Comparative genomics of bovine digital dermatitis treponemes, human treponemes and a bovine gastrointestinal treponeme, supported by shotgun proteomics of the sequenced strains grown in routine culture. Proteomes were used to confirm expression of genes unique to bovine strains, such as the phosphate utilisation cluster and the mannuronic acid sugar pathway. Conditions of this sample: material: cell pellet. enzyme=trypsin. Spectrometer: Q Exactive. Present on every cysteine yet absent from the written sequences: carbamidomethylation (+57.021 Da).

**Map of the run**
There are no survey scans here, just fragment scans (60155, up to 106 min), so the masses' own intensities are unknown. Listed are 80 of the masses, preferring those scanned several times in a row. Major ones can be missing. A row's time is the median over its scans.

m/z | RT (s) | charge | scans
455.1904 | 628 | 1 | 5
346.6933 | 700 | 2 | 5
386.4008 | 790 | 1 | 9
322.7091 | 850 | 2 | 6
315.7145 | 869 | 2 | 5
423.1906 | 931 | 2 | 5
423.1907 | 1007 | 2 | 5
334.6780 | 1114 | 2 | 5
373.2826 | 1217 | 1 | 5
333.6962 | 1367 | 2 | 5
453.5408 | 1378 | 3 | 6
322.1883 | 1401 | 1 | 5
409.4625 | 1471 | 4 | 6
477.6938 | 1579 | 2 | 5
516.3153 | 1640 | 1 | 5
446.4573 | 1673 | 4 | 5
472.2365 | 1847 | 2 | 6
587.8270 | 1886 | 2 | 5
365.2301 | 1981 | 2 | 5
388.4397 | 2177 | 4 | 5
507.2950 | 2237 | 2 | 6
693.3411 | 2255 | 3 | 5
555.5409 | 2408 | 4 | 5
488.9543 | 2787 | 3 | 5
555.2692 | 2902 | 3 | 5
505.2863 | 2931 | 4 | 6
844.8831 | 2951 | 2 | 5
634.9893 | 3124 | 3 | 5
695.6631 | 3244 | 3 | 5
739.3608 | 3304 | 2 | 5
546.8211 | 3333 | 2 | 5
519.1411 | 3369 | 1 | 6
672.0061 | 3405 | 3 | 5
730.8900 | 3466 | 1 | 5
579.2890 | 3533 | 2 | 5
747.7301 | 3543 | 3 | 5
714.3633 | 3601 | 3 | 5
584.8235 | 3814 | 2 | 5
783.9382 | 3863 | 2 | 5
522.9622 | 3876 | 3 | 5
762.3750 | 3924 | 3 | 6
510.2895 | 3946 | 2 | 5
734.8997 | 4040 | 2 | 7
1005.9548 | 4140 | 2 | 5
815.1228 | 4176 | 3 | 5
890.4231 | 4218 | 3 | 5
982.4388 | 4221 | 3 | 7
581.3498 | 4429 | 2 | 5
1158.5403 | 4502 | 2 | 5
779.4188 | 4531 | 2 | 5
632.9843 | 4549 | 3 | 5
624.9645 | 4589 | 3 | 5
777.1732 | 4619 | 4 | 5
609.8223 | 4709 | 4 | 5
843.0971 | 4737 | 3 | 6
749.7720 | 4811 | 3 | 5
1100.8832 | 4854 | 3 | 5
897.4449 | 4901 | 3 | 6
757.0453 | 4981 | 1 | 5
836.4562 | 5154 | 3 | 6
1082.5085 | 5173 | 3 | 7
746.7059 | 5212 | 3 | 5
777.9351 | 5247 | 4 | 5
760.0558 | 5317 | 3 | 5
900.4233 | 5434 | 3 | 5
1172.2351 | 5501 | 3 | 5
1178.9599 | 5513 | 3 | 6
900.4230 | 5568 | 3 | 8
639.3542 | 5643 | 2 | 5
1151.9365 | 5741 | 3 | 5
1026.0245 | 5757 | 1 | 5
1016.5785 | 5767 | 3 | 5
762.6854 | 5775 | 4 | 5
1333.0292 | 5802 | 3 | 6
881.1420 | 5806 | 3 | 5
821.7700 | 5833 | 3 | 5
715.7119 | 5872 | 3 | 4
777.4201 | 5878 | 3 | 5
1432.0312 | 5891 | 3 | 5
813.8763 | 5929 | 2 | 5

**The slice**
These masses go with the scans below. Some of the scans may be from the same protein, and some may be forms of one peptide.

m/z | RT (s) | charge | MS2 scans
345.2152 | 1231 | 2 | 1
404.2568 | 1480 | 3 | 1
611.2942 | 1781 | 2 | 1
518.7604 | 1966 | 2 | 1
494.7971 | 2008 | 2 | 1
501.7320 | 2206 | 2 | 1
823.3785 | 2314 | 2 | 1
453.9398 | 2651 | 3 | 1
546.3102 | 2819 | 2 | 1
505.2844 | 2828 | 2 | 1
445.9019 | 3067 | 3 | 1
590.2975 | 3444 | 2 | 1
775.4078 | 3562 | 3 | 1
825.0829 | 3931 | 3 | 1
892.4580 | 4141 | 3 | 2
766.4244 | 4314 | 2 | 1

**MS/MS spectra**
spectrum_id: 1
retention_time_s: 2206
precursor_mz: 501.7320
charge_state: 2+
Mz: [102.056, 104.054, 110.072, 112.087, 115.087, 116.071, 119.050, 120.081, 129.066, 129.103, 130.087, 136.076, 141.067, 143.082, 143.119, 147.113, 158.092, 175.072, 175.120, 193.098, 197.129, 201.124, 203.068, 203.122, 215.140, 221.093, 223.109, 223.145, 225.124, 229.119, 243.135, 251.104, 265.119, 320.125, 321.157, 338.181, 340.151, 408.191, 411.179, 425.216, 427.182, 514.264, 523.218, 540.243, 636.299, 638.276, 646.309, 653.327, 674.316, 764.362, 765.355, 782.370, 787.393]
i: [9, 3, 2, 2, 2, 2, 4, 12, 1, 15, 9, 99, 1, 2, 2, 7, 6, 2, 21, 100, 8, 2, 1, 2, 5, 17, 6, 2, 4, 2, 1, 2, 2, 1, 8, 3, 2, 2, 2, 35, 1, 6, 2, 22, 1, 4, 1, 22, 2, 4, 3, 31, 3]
What each peak is: y1 +R = 175.12; y2 +Y = 338.18; y3 +S = 425.22; y4 +D = 540.24; y5 +L = 653.33; y6 +E = 782.37; b2 +GY = 221.09; y1-NH3 = 158.09; y2-NH3 = 321.16; y3-NH3 = 408.19; y4-NH3 = 523.22; y5-NH3 = 636.30; y6-H2O = 764.36; a2 = 193.10; internal DS-CO = 175.07; internal LD-CO = 201.12; internal DS = 203.07; internal EL-CO = 215.14; internal SY-CO = 223.11; internal EL-H2O = 225.12; internal LD = 229.12; internal EL = 243.14; internal SY = 251.10; immonium E = 102.06; immonium R-NH3 = 112.09; immonium Y = 136.08
Peptide matches:
* GYELDSYR [near certain]

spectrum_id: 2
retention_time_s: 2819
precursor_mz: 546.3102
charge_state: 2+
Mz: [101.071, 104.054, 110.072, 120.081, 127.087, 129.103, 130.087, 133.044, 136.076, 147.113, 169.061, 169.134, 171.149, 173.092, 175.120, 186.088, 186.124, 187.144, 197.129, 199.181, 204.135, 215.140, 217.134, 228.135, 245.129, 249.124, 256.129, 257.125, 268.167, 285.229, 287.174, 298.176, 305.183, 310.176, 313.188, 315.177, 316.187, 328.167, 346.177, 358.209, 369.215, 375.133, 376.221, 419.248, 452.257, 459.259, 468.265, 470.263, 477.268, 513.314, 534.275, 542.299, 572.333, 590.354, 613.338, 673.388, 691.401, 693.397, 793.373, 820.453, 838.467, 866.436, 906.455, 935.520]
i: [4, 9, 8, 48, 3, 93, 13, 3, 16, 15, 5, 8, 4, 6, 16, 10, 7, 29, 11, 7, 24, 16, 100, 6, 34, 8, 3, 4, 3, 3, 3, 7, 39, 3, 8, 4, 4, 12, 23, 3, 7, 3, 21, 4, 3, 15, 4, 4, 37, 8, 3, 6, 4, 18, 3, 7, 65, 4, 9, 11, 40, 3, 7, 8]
What each peak is: y1 +K = 147.11; y2 +G = 204.14; y3 +T = 305.18; y4 +A = 376.22; y5 +T = 477.27; y6 +L = 590.35; y7 +T = 691.40; y8 +F = 838.47; y9 +P = 935.52; y9 2+ = 468.27; y1-NH3 = 130.09; y2-H2O = 186.12; y3-H2O = 287.17; y4-H2O = 358.21; y5-H2O = 459.26; y7-H2O = 673.39; y8-H2O = 820.45; a2 = 129.10; internal VP-CO = 169.13; internal TA = 173.09; internal TL-CO = 187.14; internal VP = 197.13; internal TL = 215.14; internal PF-CO = 217.13; internal PF = 245.13; internal FT = 249.12; internal TLT-H2O = 298.18; internal TLT = 316.19; internal PFT-H2O = 328.17; internal PFT = 346.18; immonium F = 120.08
Peptide matches:
* GVPFTLTATGK [near certain]

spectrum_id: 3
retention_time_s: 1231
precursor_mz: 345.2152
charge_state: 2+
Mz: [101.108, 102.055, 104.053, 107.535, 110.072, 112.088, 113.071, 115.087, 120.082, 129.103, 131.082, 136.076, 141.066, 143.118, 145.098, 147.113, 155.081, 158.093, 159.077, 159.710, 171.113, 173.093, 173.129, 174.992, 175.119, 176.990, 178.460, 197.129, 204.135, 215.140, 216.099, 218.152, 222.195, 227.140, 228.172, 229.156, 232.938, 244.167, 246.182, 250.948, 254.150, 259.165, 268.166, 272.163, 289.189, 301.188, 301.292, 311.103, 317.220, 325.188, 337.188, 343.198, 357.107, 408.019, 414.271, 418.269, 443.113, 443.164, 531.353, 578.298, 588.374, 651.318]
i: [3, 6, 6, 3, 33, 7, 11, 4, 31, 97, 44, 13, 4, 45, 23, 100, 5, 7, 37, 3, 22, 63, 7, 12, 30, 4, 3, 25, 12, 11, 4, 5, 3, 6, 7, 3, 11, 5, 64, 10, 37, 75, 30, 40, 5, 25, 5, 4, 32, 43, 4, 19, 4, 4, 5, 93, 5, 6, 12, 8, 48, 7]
What each peak is: y1 +K = 147.11; y2 +V = 246.18; y3 +A = 317.22; y4 +T = 418.27; y5 +I = 531.35; y6 +G = 588.37; b2 +TG = 159.08; b3 +I = 272.16; y1-H2O = 129.10; y2-H2O = 228.17; y2-NH3 = 229.16; b2-H2O = 141.07; b3-H2O = 254.15; a2 = 131.08; a3 = 244.17; internal GI-CO = 143.12; internal TA-CO = 145.10; internal TA-H2O = 155.08; internal GI = 171.11; internal TA = 173.09; internal IT-H2O = 197.13; internal IT = 215.14; internal GITA = 343.20; immonium K = 101.11
Peptide matches:
* TGITAVK [near certain]

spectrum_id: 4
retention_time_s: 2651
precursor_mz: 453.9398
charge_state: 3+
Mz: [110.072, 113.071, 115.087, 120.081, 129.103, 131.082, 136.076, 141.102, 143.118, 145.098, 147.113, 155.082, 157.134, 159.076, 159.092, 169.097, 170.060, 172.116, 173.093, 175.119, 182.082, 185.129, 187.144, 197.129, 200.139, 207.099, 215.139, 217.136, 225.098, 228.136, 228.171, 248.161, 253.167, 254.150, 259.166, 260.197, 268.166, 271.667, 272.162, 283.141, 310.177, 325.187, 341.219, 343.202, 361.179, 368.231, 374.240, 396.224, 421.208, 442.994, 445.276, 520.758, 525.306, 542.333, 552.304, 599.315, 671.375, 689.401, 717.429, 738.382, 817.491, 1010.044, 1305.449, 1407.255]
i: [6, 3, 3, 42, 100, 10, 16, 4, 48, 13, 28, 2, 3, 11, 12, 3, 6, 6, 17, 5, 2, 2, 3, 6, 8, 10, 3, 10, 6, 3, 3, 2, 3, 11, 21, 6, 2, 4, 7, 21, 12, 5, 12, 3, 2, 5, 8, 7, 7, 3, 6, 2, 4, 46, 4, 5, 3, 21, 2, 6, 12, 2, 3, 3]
Compared with scan 3, this peptide measures about 670.38 Da heavier. The peaks in common include scan 3's b2, b3 and y1.
What each peak is: y1 +K = 147.11; y2 +L = 260.20; y3 +N = 374.24; y4 +A = 445.28; y5 +P = 542.33; y5 2+ = 271.67; y6 +F = 689.40; y7 +K = 817.49; b2 +TG = 159.08; b3 +I = 272.16; y1-H2O = 129.10; b3-H2O = 254.15; b6-H2O = 525.31; a2 = 131.08; internal PAN = 283.14; internal PANL = 396.22; immonium F = 120.08
Peptide matches:
* TGITAVKFPANLK [near certain]

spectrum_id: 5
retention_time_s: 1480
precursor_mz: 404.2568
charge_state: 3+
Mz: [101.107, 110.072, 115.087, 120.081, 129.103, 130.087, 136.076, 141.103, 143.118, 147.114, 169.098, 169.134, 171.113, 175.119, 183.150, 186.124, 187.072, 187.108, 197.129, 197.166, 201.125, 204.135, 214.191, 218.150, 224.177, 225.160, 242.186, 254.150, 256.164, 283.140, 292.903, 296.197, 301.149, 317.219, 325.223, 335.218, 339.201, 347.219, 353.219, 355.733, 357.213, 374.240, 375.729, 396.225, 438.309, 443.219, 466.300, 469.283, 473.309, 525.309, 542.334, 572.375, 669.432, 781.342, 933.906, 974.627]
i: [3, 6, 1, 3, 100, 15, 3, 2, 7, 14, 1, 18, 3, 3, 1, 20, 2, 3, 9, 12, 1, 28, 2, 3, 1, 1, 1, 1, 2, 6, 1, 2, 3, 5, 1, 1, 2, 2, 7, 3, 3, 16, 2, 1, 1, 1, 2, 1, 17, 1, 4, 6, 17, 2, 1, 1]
What each peak is: y1 +K = 147.11; y2 +G = 204.14; y3 +I = 317.22; y4 +G = 374.24; y5 +V = 473.31; y6 +V = 572.38; y7 +P = 669.43; y7 2+ = 335.22; b2 +KI = 242.19; b3 +D = 357.21; b5 +GK = 542.33; y1-H2O = 129.10; y1-NH3 = 130.09; y2-H2O = 186.12; y2-NH3 = 187.11; b2-H2O = 224.18; b2-NH3 = 225.16; b3-H2O = 339.20; b4-H2O = 396.23; b5-NH3 = 525.31; a1 = 101.11; a2 = 214.19; internal VVG = 256.16; internal PVV = 296.20; internal DGK = 301.15; internal KPV = 325.22; internal PVVG = 353.22; internal PVVGI = 466.30
Peptide matches:
* KIDGKPVVGIGK [near certain]

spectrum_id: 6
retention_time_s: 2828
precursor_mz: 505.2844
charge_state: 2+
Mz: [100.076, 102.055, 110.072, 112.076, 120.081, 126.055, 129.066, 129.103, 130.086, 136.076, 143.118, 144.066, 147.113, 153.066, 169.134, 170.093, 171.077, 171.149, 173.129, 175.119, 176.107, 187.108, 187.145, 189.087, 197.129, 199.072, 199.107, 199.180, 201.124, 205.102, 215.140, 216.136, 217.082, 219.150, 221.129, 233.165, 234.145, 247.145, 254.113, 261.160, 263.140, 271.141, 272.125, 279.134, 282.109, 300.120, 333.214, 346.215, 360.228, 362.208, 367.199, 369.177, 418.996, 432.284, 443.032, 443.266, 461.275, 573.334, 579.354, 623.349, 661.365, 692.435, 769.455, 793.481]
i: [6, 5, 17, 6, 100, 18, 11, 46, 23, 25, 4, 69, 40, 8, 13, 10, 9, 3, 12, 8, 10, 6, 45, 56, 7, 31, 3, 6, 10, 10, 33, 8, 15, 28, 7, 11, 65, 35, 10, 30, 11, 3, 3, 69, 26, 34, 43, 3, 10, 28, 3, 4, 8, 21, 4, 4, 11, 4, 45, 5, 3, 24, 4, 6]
What each peak is: y1 +K = 147.11; y2 +S = 234.15; y3 +V = 333.21; y4 +V = 432.28; y5 +F = 579.35; y6 +I = 692.44; y7 +T = 793.48; b2 +DT = 217.08; y1-H2O = 129.10; y1-NH3 = 130.09; y2-H2O = 216.14; b2-H2O = 199.07; b3-H2O = 300.12; a2 = 189.09; internal VS = 187.11; internal TI-CO = 187.15; internal TI-H2O = 197.13; internal TI = 215.14; internal FV-CO = 219.15; internal IF-CO = 233.17; internal FV = 247.15; internal IF = 261.16; internal FVV = 346.22; internal IFV = 360.23; internal TIF = 362.21; internal TIFV = 461.28; immonium F = 120.08
Peptide matches:
* DTTIFVVSK [near certain]

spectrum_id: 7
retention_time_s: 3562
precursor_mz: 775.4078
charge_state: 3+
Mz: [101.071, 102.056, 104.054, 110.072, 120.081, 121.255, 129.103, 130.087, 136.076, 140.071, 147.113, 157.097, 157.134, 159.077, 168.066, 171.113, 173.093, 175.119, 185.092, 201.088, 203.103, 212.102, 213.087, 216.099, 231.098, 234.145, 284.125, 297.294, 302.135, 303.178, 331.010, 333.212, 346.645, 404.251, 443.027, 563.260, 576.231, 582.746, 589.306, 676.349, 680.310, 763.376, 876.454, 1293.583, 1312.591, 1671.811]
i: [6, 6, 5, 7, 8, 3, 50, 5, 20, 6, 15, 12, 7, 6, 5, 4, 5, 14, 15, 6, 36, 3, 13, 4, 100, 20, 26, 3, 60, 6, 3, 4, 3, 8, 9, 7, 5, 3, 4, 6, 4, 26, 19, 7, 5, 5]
What each peak is: y1 +K = 147.11; y2 +S = 234.15; y3 +V = 333.21; y4 +A = 404.25; b2 +TE = 231.10; b3 +A = 302.14; y1-H2O = 129.10; y1-NH3 = 130.09; b2-H2O = 213.09; b3-H2O = 284.13; a2 = 203.10; internal VA = 171.11; internal EA-CO = 173.09; internal EA = 201.09; internal NT = 216.10; internal PDAYE = 576.23; immonium E = 102.06; immonium F = 120.08; immonium Y = 136.08
Peptide matches:
* TEAIPDAYEFKDNTIIVAVSK [very likely]

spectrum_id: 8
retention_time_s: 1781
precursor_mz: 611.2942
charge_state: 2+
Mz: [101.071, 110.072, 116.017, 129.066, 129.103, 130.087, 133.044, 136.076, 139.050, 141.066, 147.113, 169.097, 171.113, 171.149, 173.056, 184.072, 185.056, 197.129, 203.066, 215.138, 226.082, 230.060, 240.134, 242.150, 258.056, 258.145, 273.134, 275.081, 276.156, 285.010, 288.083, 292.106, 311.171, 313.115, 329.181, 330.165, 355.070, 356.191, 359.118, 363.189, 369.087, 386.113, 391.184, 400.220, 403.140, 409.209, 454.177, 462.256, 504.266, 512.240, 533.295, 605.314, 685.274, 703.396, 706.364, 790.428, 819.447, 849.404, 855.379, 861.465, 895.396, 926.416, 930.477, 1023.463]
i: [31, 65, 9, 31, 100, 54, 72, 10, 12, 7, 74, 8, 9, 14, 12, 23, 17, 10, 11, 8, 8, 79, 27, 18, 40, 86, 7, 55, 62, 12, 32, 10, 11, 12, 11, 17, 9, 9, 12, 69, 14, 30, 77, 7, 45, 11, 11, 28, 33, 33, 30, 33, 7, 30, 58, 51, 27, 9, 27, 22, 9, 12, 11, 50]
What each peak is: y1 +K = 147.11; y2 +E = 276.16; y3 +D = 391.18; y4 +I = 504.27; y5 +T = 605.31; y6 +T = 706.36; y7 +L = 819.45; b2 +CN = 275.08; b3 +Q = 403.14; y1-H2O = 129.10; y1-NH3 = 130.09; y2-H2O = 258.15; y8-NH3 = 930.48; b2-NH3 = 258.06; b3-NH3 = 386.11; a1 = 133.04; internal LT-H2O = 197.13; internal LT = 215.14; internal QL = 242.15; internal TID = 330.17; internal NQL = 356.19; immonium Q = 101.07
Peptide matches:
* CNQLTTIDEK [near certain]
Likely also present: AGDDASGLAVSEK (2+, m/z 610.30): b2 = 129.07; b4 = 359.12; y3 = 363.19; y4 = 462.26; y5 = 533.30; y7 = 703.40; y8 = 790.43; y9 = 861.47

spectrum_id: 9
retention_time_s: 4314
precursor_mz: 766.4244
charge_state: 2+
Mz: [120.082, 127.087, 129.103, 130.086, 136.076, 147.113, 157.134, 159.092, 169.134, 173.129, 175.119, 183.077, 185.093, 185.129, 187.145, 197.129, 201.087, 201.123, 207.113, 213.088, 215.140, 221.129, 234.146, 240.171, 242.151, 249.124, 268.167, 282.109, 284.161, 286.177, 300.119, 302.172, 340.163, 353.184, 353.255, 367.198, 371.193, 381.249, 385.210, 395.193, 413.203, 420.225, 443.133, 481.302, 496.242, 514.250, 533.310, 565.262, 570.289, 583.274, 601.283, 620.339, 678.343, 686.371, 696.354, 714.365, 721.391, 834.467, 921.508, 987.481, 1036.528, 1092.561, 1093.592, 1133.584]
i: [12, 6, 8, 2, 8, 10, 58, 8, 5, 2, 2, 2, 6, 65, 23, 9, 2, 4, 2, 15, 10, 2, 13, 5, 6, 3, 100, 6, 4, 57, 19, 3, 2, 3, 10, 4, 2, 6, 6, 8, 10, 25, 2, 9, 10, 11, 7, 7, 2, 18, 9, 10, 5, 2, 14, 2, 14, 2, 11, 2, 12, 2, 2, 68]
What each peak is: y1 +K = 147.11; y2 +S = 234.15; y3 +W = 420.23; y4 +I = 533.31; y5 +S = 620.34; y6 +T = 721.39; y7 +L = 834.47; y8 +S = 921.51; y9 +D = 1036.53; y10 +P = 1133.58; b2 +AL = 185.13; b3 +T = 286.18; y1-H2O = 129.10; y1-NH3 = 130.09; b3-H2O = 268.17; b4-H2O = 381.25; a2 = 157.13; internal SL-CO = 173.13; internal PD-CO = 185.09; internal LT-CO = 187.15; internal LT-H2O = 197.13; internal SL = 201.12; internal PD = 213.09; internal LT = 215.14; internal PDS-H2O = 282.11; internal SLT-H2O = 284.16; internal PDS = 300.12; internal SLT = 302.17; internal LPDS = 413.20; internal PDSLT = 514.25; internal PDSLTS = 601.28; immonium W = 159.09
Peptide matches:
* ALTLPDSLTSIWSK [near certain]

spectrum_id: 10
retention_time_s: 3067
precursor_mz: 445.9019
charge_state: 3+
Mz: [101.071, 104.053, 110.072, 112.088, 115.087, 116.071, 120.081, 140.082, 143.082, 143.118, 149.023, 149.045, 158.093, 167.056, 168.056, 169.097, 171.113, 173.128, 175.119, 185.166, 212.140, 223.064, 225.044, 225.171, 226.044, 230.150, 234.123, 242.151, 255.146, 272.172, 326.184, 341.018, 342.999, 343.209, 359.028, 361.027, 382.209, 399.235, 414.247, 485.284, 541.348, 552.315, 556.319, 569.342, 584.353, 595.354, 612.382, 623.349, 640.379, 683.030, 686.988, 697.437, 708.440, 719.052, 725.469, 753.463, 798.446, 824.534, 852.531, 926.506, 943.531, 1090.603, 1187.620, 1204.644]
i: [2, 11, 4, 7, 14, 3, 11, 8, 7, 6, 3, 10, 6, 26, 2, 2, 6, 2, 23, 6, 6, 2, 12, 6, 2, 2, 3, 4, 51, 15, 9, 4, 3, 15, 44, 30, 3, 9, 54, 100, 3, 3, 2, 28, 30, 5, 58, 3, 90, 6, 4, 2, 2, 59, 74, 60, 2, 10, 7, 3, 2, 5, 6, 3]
What each peak is: y1 +R = 175.12; y7 = 943.53; y8 +F = 1090.60; y9 +N = 1204.64; y1-NH3 = 158.09; y4-NH3 = 556.32; y6-NH3 = 798.45; y6-H2O 2+ = 399.24; y7-NH3 = 926.51; y9-NH3 = 1187.62; immonium Q = 101.07; immonium M = 104.05; immonium R-NH3 = 112.09; immonium F = 120.08
Peptide matches:
* MNFQEILERR [very likely]
Likely also present: RLELGALVAAAPR (3+, m/z 446.28): y2 = 272.17; y3 = 343.21; y4 = 414.25; y5 = 485.28; b5 = 569.34; y6 = 584.35; b6 = 640.38; y7 = 697.44; b7 = 753.46; b8 = 852.53

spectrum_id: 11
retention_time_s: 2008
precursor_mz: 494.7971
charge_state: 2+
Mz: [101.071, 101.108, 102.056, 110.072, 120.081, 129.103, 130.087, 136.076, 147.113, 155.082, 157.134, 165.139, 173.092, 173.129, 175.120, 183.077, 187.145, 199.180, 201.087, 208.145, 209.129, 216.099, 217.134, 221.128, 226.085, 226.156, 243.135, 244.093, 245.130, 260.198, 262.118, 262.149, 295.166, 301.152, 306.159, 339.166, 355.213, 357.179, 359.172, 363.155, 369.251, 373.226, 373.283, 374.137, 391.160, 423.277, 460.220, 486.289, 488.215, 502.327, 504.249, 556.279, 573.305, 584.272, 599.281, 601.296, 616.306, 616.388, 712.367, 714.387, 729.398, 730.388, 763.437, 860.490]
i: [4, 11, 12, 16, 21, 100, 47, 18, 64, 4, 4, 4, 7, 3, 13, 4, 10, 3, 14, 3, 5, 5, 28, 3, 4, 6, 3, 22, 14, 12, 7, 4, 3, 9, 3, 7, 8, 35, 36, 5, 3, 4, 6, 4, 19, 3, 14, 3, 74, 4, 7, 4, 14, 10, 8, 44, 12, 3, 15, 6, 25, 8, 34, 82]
What each peak is: y1 +K = 147.11; y2 +I = 260.20; y3 +L = 373.28; y4 +E = 502.33; y6 +FN = 763.44; y7 +P = 860.49; b2 +KP = 226.16; b3 +F = 373.23; b5 +NE = 616.31; b6 +L = 729.40; y1-H2O = 129.10; y1-NH3 = 130.09; b2-H2O = 208.15; b2-NH3 = 209.13; b3-H2O = 355.21; b5-NH3 = 599.28; b6-NH3 = 712.37; a1 = 101.11; prec-NH3 2+ = 486.29; internal NEL-H2O = 339.17; internal NEL = 357.18; internal PFN = 359.17; internal FNE = 391.16; internal PFNE = 488.22; internal FNEL = 504.25; internal PFNEL = 601.30; internal PFNELI = 714.39; immonium E = 102.06; immonium F = 120.08
Peptide matches:
* KPFNELIK [near certain]

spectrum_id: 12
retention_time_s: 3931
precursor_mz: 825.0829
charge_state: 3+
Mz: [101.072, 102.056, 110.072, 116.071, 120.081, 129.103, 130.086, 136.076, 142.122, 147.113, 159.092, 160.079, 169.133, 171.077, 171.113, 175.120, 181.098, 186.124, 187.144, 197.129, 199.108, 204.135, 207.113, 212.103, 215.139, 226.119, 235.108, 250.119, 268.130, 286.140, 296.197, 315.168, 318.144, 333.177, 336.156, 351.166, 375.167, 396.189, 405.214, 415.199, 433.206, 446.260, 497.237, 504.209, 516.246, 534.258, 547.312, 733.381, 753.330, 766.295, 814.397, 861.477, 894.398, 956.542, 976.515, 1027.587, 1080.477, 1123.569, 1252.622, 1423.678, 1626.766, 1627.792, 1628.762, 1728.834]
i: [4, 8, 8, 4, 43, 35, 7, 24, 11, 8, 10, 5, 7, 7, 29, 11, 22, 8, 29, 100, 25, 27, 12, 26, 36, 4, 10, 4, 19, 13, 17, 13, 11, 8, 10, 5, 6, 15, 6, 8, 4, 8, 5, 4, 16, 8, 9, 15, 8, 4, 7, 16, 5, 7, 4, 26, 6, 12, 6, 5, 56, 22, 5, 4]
What each peak is: y1 +K = 147.11; y2 +G = 204.14; y3 +E = 333.18; y4 +L = 446.26; y5 +T = 547.31; y6 +W = 733.38; y7 +K = 861.48; y8 +D = 976.52; y9 +F = 1123.57; y10 +E = 1252.62; y13 +PNY = 1626.77; b2 +IT = 215.14; y1-H2O = 129.10; y1-NH3 = 130.09; y2-H2O = 186.12; y3-H2O = 315.17; b2-H2O = 197.13; b3-H2O = 296.20; a2 = 187.14; internal PT-CO = 171.11; internal PT-H2O = 181.10; internal PT = 199.11; internal SF-CO = 207.11; internal PN = 212.10; internal SF = 235.11; internal PTS-H2O = 268.13; internal PTS = 286.14; internal TSF-H2O = 318.14; internal TSF = 336.16; internal PNY = 375.17; internal PTSF = 433.21; internal PNYE = 504.21; internal PTSFT = 534.26; immonium E = 102.06; immonium F = 120.08; immonium Y = 136.08; immonium W = 159.09
Peptide matches:
* ITVPTSFTPNYEFDKWTLEGK [near certain]

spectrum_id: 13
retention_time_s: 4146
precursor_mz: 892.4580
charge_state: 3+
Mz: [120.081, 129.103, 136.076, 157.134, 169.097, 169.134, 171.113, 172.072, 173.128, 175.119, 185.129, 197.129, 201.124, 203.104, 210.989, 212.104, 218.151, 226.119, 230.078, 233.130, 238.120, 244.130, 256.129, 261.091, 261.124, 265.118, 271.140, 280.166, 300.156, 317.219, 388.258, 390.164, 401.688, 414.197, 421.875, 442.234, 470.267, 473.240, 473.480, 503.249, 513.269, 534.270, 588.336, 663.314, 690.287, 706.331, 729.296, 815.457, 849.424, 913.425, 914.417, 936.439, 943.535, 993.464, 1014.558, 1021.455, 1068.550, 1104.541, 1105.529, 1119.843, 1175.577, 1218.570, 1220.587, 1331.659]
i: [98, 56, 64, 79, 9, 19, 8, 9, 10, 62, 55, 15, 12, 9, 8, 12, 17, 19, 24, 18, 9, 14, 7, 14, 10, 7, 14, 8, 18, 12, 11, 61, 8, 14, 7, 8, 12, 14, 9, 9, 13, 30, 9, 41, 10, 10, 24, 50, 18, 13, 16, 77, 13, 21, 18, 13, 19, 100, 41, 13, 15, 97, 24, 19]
What each peak is: y2 +AK = 218.15; y3 +V = 317.22; y4 +A = 388.26; y6 +AE = 588.34; y9 +GAV = 815.46; y10 +Q = 943.54; y11 +A = 1014.56; b2 +LA = 185.13; b9 = 913.43; y1-H2O = 129.10; y2-NH3 = 201.12; a2 = 157.13; internal APS-H2O = 238.12; internal APS = 256.13; internal VAE = 300.16; internal PYE = 390.16; internal PYEL = 503.25; immonium F = 120.08; immonium Y = 136.08
Peptide matches:
* LAPSACNAQPYELFVAQGAVAEAVAK [very likely]

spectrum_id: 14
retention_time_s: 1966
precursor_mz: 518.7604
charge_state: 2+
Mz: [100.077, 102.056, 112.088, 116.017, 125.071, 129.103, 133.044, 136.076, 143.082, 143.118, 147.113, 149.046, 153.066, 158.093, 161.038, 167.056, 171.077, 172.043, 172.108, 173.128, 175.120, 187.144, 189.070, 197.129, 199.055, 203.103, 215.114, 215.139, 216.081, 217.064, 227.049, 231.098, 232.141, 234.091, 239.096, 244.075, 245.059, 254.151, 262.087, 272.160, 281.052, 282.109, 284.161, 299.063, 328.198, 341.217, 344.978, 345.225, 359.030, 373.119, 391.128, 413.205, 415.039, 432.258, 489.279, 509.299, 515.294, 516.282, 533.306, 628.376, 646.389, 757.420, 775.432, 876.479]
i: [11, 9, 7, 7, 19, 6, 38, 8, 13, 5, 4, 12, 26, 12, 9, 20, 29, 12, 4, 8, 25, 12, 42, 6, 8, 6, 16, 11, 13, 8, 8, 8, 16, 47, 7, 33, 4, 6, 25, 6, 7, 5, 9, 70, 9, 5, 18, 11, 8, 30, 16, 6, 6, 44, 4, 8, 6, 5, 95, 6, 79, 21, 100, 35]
What each peak is: y1 +R = 175.12; y2 +G = 232.14; y3 +I = 345.23; y4 +S = 432.26; y5 +T = 533.31; y6 +L = 646.39; y7 +E = 775.43; y8 +T = 876.48; b2 +CT = 262.09; b3 +E = 391.13; y1-NH3 = 158.09; y2-NH3 = 215.11; y3-NH3 = 328.20; y5-H2O = 515.29; y5-NH3 = 516.28; y6-H2O = 628.38; y7-H2O = 757.42; b2-H2O = 244.08; b3-H2O = 373.12; a1 = 133.04; a2 = 234.09; internal LT-CO = 187.14; internal LT-H2O = 197.13; internal TE-CO = 203.10; internal LT = 215.14; internal TE = 231.10; immonium E = 102.06; immonium R-NH3 = 112.09
Peptide matches:
* CTELTSIGR [near certain]

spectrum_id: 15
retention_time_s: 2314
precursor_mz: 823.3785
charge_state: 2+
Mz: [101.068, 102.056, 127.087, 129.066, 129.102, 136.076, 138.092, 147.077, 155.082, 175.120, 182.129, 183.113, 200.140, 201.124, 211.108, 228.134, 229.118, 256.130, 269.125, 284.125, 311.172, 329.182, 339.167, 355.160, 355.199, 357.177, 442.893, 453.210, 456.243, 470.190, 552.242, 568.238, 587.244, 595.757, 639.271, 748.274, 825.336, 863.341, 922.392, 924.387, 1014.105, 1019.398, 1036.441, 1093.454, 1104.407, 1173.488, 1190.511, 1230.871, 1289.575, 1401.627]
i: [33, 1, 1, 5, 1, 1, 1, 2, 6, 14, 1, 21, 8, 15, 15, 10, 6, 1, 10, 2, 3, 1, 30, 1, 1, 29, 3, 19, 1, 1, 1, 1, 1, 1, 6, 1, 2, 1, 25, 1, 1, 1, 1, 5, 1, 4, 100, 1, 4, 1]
What each peak is: y1 +R = 175.12; y3 +YD = 453.21; y4 +D = 568.24; y5 +A = 639.27; y7 +GE = 825.34; y8 +P = 922.39; y9 +N = 1036.44; y10 +G = 1093.45; y11 +P = 1190.51; y11 2+ = 595.76; y12 +V = 1289.58; b2 +EV = 229.12; b3 +Q = 357.18; b4 +V = 456.24; y9-NH3 = 1019.40; y11-NH3 = 1173.49; y11-NH3 2+ = 587.24; b2-H2O = 211.11; b3-H2O = 339.17; a1 = 102.06; a2 = 201.12; a3 = 329.18; internal PG-CO = 127.09; internal PG = 155.08; internal VQ-CO = 200.14; internal VQ = 228.13; internal PGN = 269.13; internal PGE = 284.13; internal PGEA = 355.16; internal PGEAD = 470.19; internal PGNPGE = 552.24; immonium Y = 136.08
Peptide matches:
* EVQVPGNPGEADYDR [near certain]

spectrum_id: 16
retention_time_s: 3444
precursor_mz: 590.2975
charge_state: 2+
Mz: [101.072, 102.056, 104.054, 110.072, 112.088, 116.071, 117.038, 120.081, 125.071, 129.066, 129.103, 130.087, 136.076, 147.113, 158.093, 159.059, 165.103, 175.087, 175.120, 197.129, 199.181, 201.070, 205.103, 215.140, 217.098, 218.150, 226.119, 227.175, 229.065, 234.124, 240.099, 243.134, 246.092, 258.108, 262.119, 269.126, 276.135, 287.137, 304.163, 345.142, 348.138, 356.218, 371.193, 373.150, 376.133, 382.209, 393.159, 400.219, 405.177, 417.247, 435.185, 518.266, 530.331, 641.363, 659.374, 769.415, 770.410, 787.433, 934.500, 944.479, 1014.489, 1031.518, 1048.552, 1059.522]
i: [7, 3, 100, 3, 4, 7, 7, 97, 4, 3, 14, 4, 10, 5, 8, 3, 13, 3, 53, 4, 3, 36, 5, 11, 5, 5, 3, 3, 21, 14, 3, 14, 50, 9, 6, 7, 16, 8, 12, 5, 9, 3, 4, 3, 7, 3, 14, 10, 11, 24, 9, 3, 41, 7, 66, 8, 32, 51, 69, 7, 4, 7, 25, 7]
Against scan 10, this peptide measures about 156.10 Da lighter. Recurring here: scan 10's y1. Shifted by that mass: scan 10's y7 to 787.43 (y6 here), y8 to 934.50 (y7 here), y9 to 1048.55 (y8 here).
What each peak is: y1 +R = 175.12; y2 +E = 304.16; y3 +L = 417.25; y4 +I = 530.33; y5 +E = 659.37; y6 +Q = 787.43; y7 +F = 934.50; y8 +N = 1048.55; b2 +MN = 246.09; b3 +F = 393.16; y1-NH3 = 158.09; y2-NH3 = 287.14; y3-NH3 = 400.22; y5-H2O = 641.36; y6-NH3 = 770.41; y8-NH3 = 1031.52; b2-NH3 = 229.07; b3-NH3 = 376.13; internal IL-CO = 199.18; internal EI-CO = 215.14; internal IL = 227.18; internal NF-CO = 234.12; internal QE-H2O = 240.10; internal EI = 243.13; internal QE = 258.11; internal NF = 262.12; internal FQ = 276.14; internal EIL = 356.22; internal QEI = 371.19; internal FQE = 405.18; internal FQEI = 518.27; immonium Q = 101.07; immonium E = 102.06; immonium M = 104.05; immonium R-NH3 = 112.09; immonium F = 120.08
Peptide matches:
* MNFQEILER [near certain]

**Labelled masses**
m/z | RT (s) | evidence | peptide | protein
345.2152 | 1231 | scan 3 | TGITAVK | Leucine-rich repeat domain-containing protein (A0A0B7GZZ6)
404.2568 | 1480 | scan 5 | KIDGKPVVGIGK | a variant or close relative of Leucine-rich repeat domain-containing protein (A0A0B7GZZ6)
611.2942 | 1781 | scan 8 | CNQLTTIDEK | Leucine-rich repeat domain-containing protein (A0A0B7GZZ6)
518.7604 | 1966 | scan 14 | CTELTSIGR | Leucine-rich repeat domain-containing protein (A0A0B7GZZ6)
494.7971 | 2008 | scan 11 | KPFNELIK | Nitroreductase (A0A0B7GQ26)
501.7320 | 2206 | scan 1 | GYELDSYR | Leucine-rich repeat domain-containing protein (A0A0B7GZZ6)
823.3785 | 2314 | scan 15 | EVQVPGNPGEADYDR | Leucine-rich repeat domain-containing protein (A0A0B7GZZ6)
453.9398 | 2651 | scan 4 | TGITAVKFPANLK | Leucine-rich repeat domain-containing protein (A0A0B7GZZ6)
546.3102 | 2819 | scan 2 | GVPFTLTATGK | a variant or close relative of Leucine-rich repeat domain-containing protein (A0A0B7GZZ6)
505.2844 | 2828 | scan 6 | DTTIFVVSK | Leucine-rich repeat domain-containing protein (A0A0B7GZZ6)
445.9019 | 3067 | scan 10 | MNFQEILERR | Nitroreductase (A0A0B7GQ26)
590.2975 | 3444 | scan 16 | MNFQEILER | Nitroreductase (A0A0B7GQ26)
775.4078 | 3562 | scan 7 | TEAIPDAYEFKDNTIIVAVSK | Leucine-rich repeat domain-containing protein (A0A0B7GZZ6)
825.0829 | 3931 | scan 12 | ITVPTSFTPNYEFDKWTLEGK | Leucine-rich repeat domain-containing protein (A0A0B7GZZ6)
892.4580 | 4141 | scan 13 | LAPSACNAQPYELFVAQGAVAEAVAK | Nitroreductase (A0A0B7GQ26)
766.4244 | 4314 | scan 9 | ALTLPDSLTSIWSK | Leucine-rich repeat domain-containing protein (A0A0B7GZZ6)

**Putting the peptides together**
- Scans 1, 2, 3, 4, 5, 6, 7, 8, 9, 12, 14 and 15: 12 peptides of Leucine-rich repeat domain-containing protein (TPHV1_40043, A0A0B7GZZ6, Treponema phagedenis) or of its close relatives.
- Scans 10, 11, 13 and 16: 4 peptides of Nitroreductase (FUT82_13830, A0A0B7GQ26, Treponema phagedenis). These scans cover residues 1-10, 36-61 and 165-172 of its 175 residues.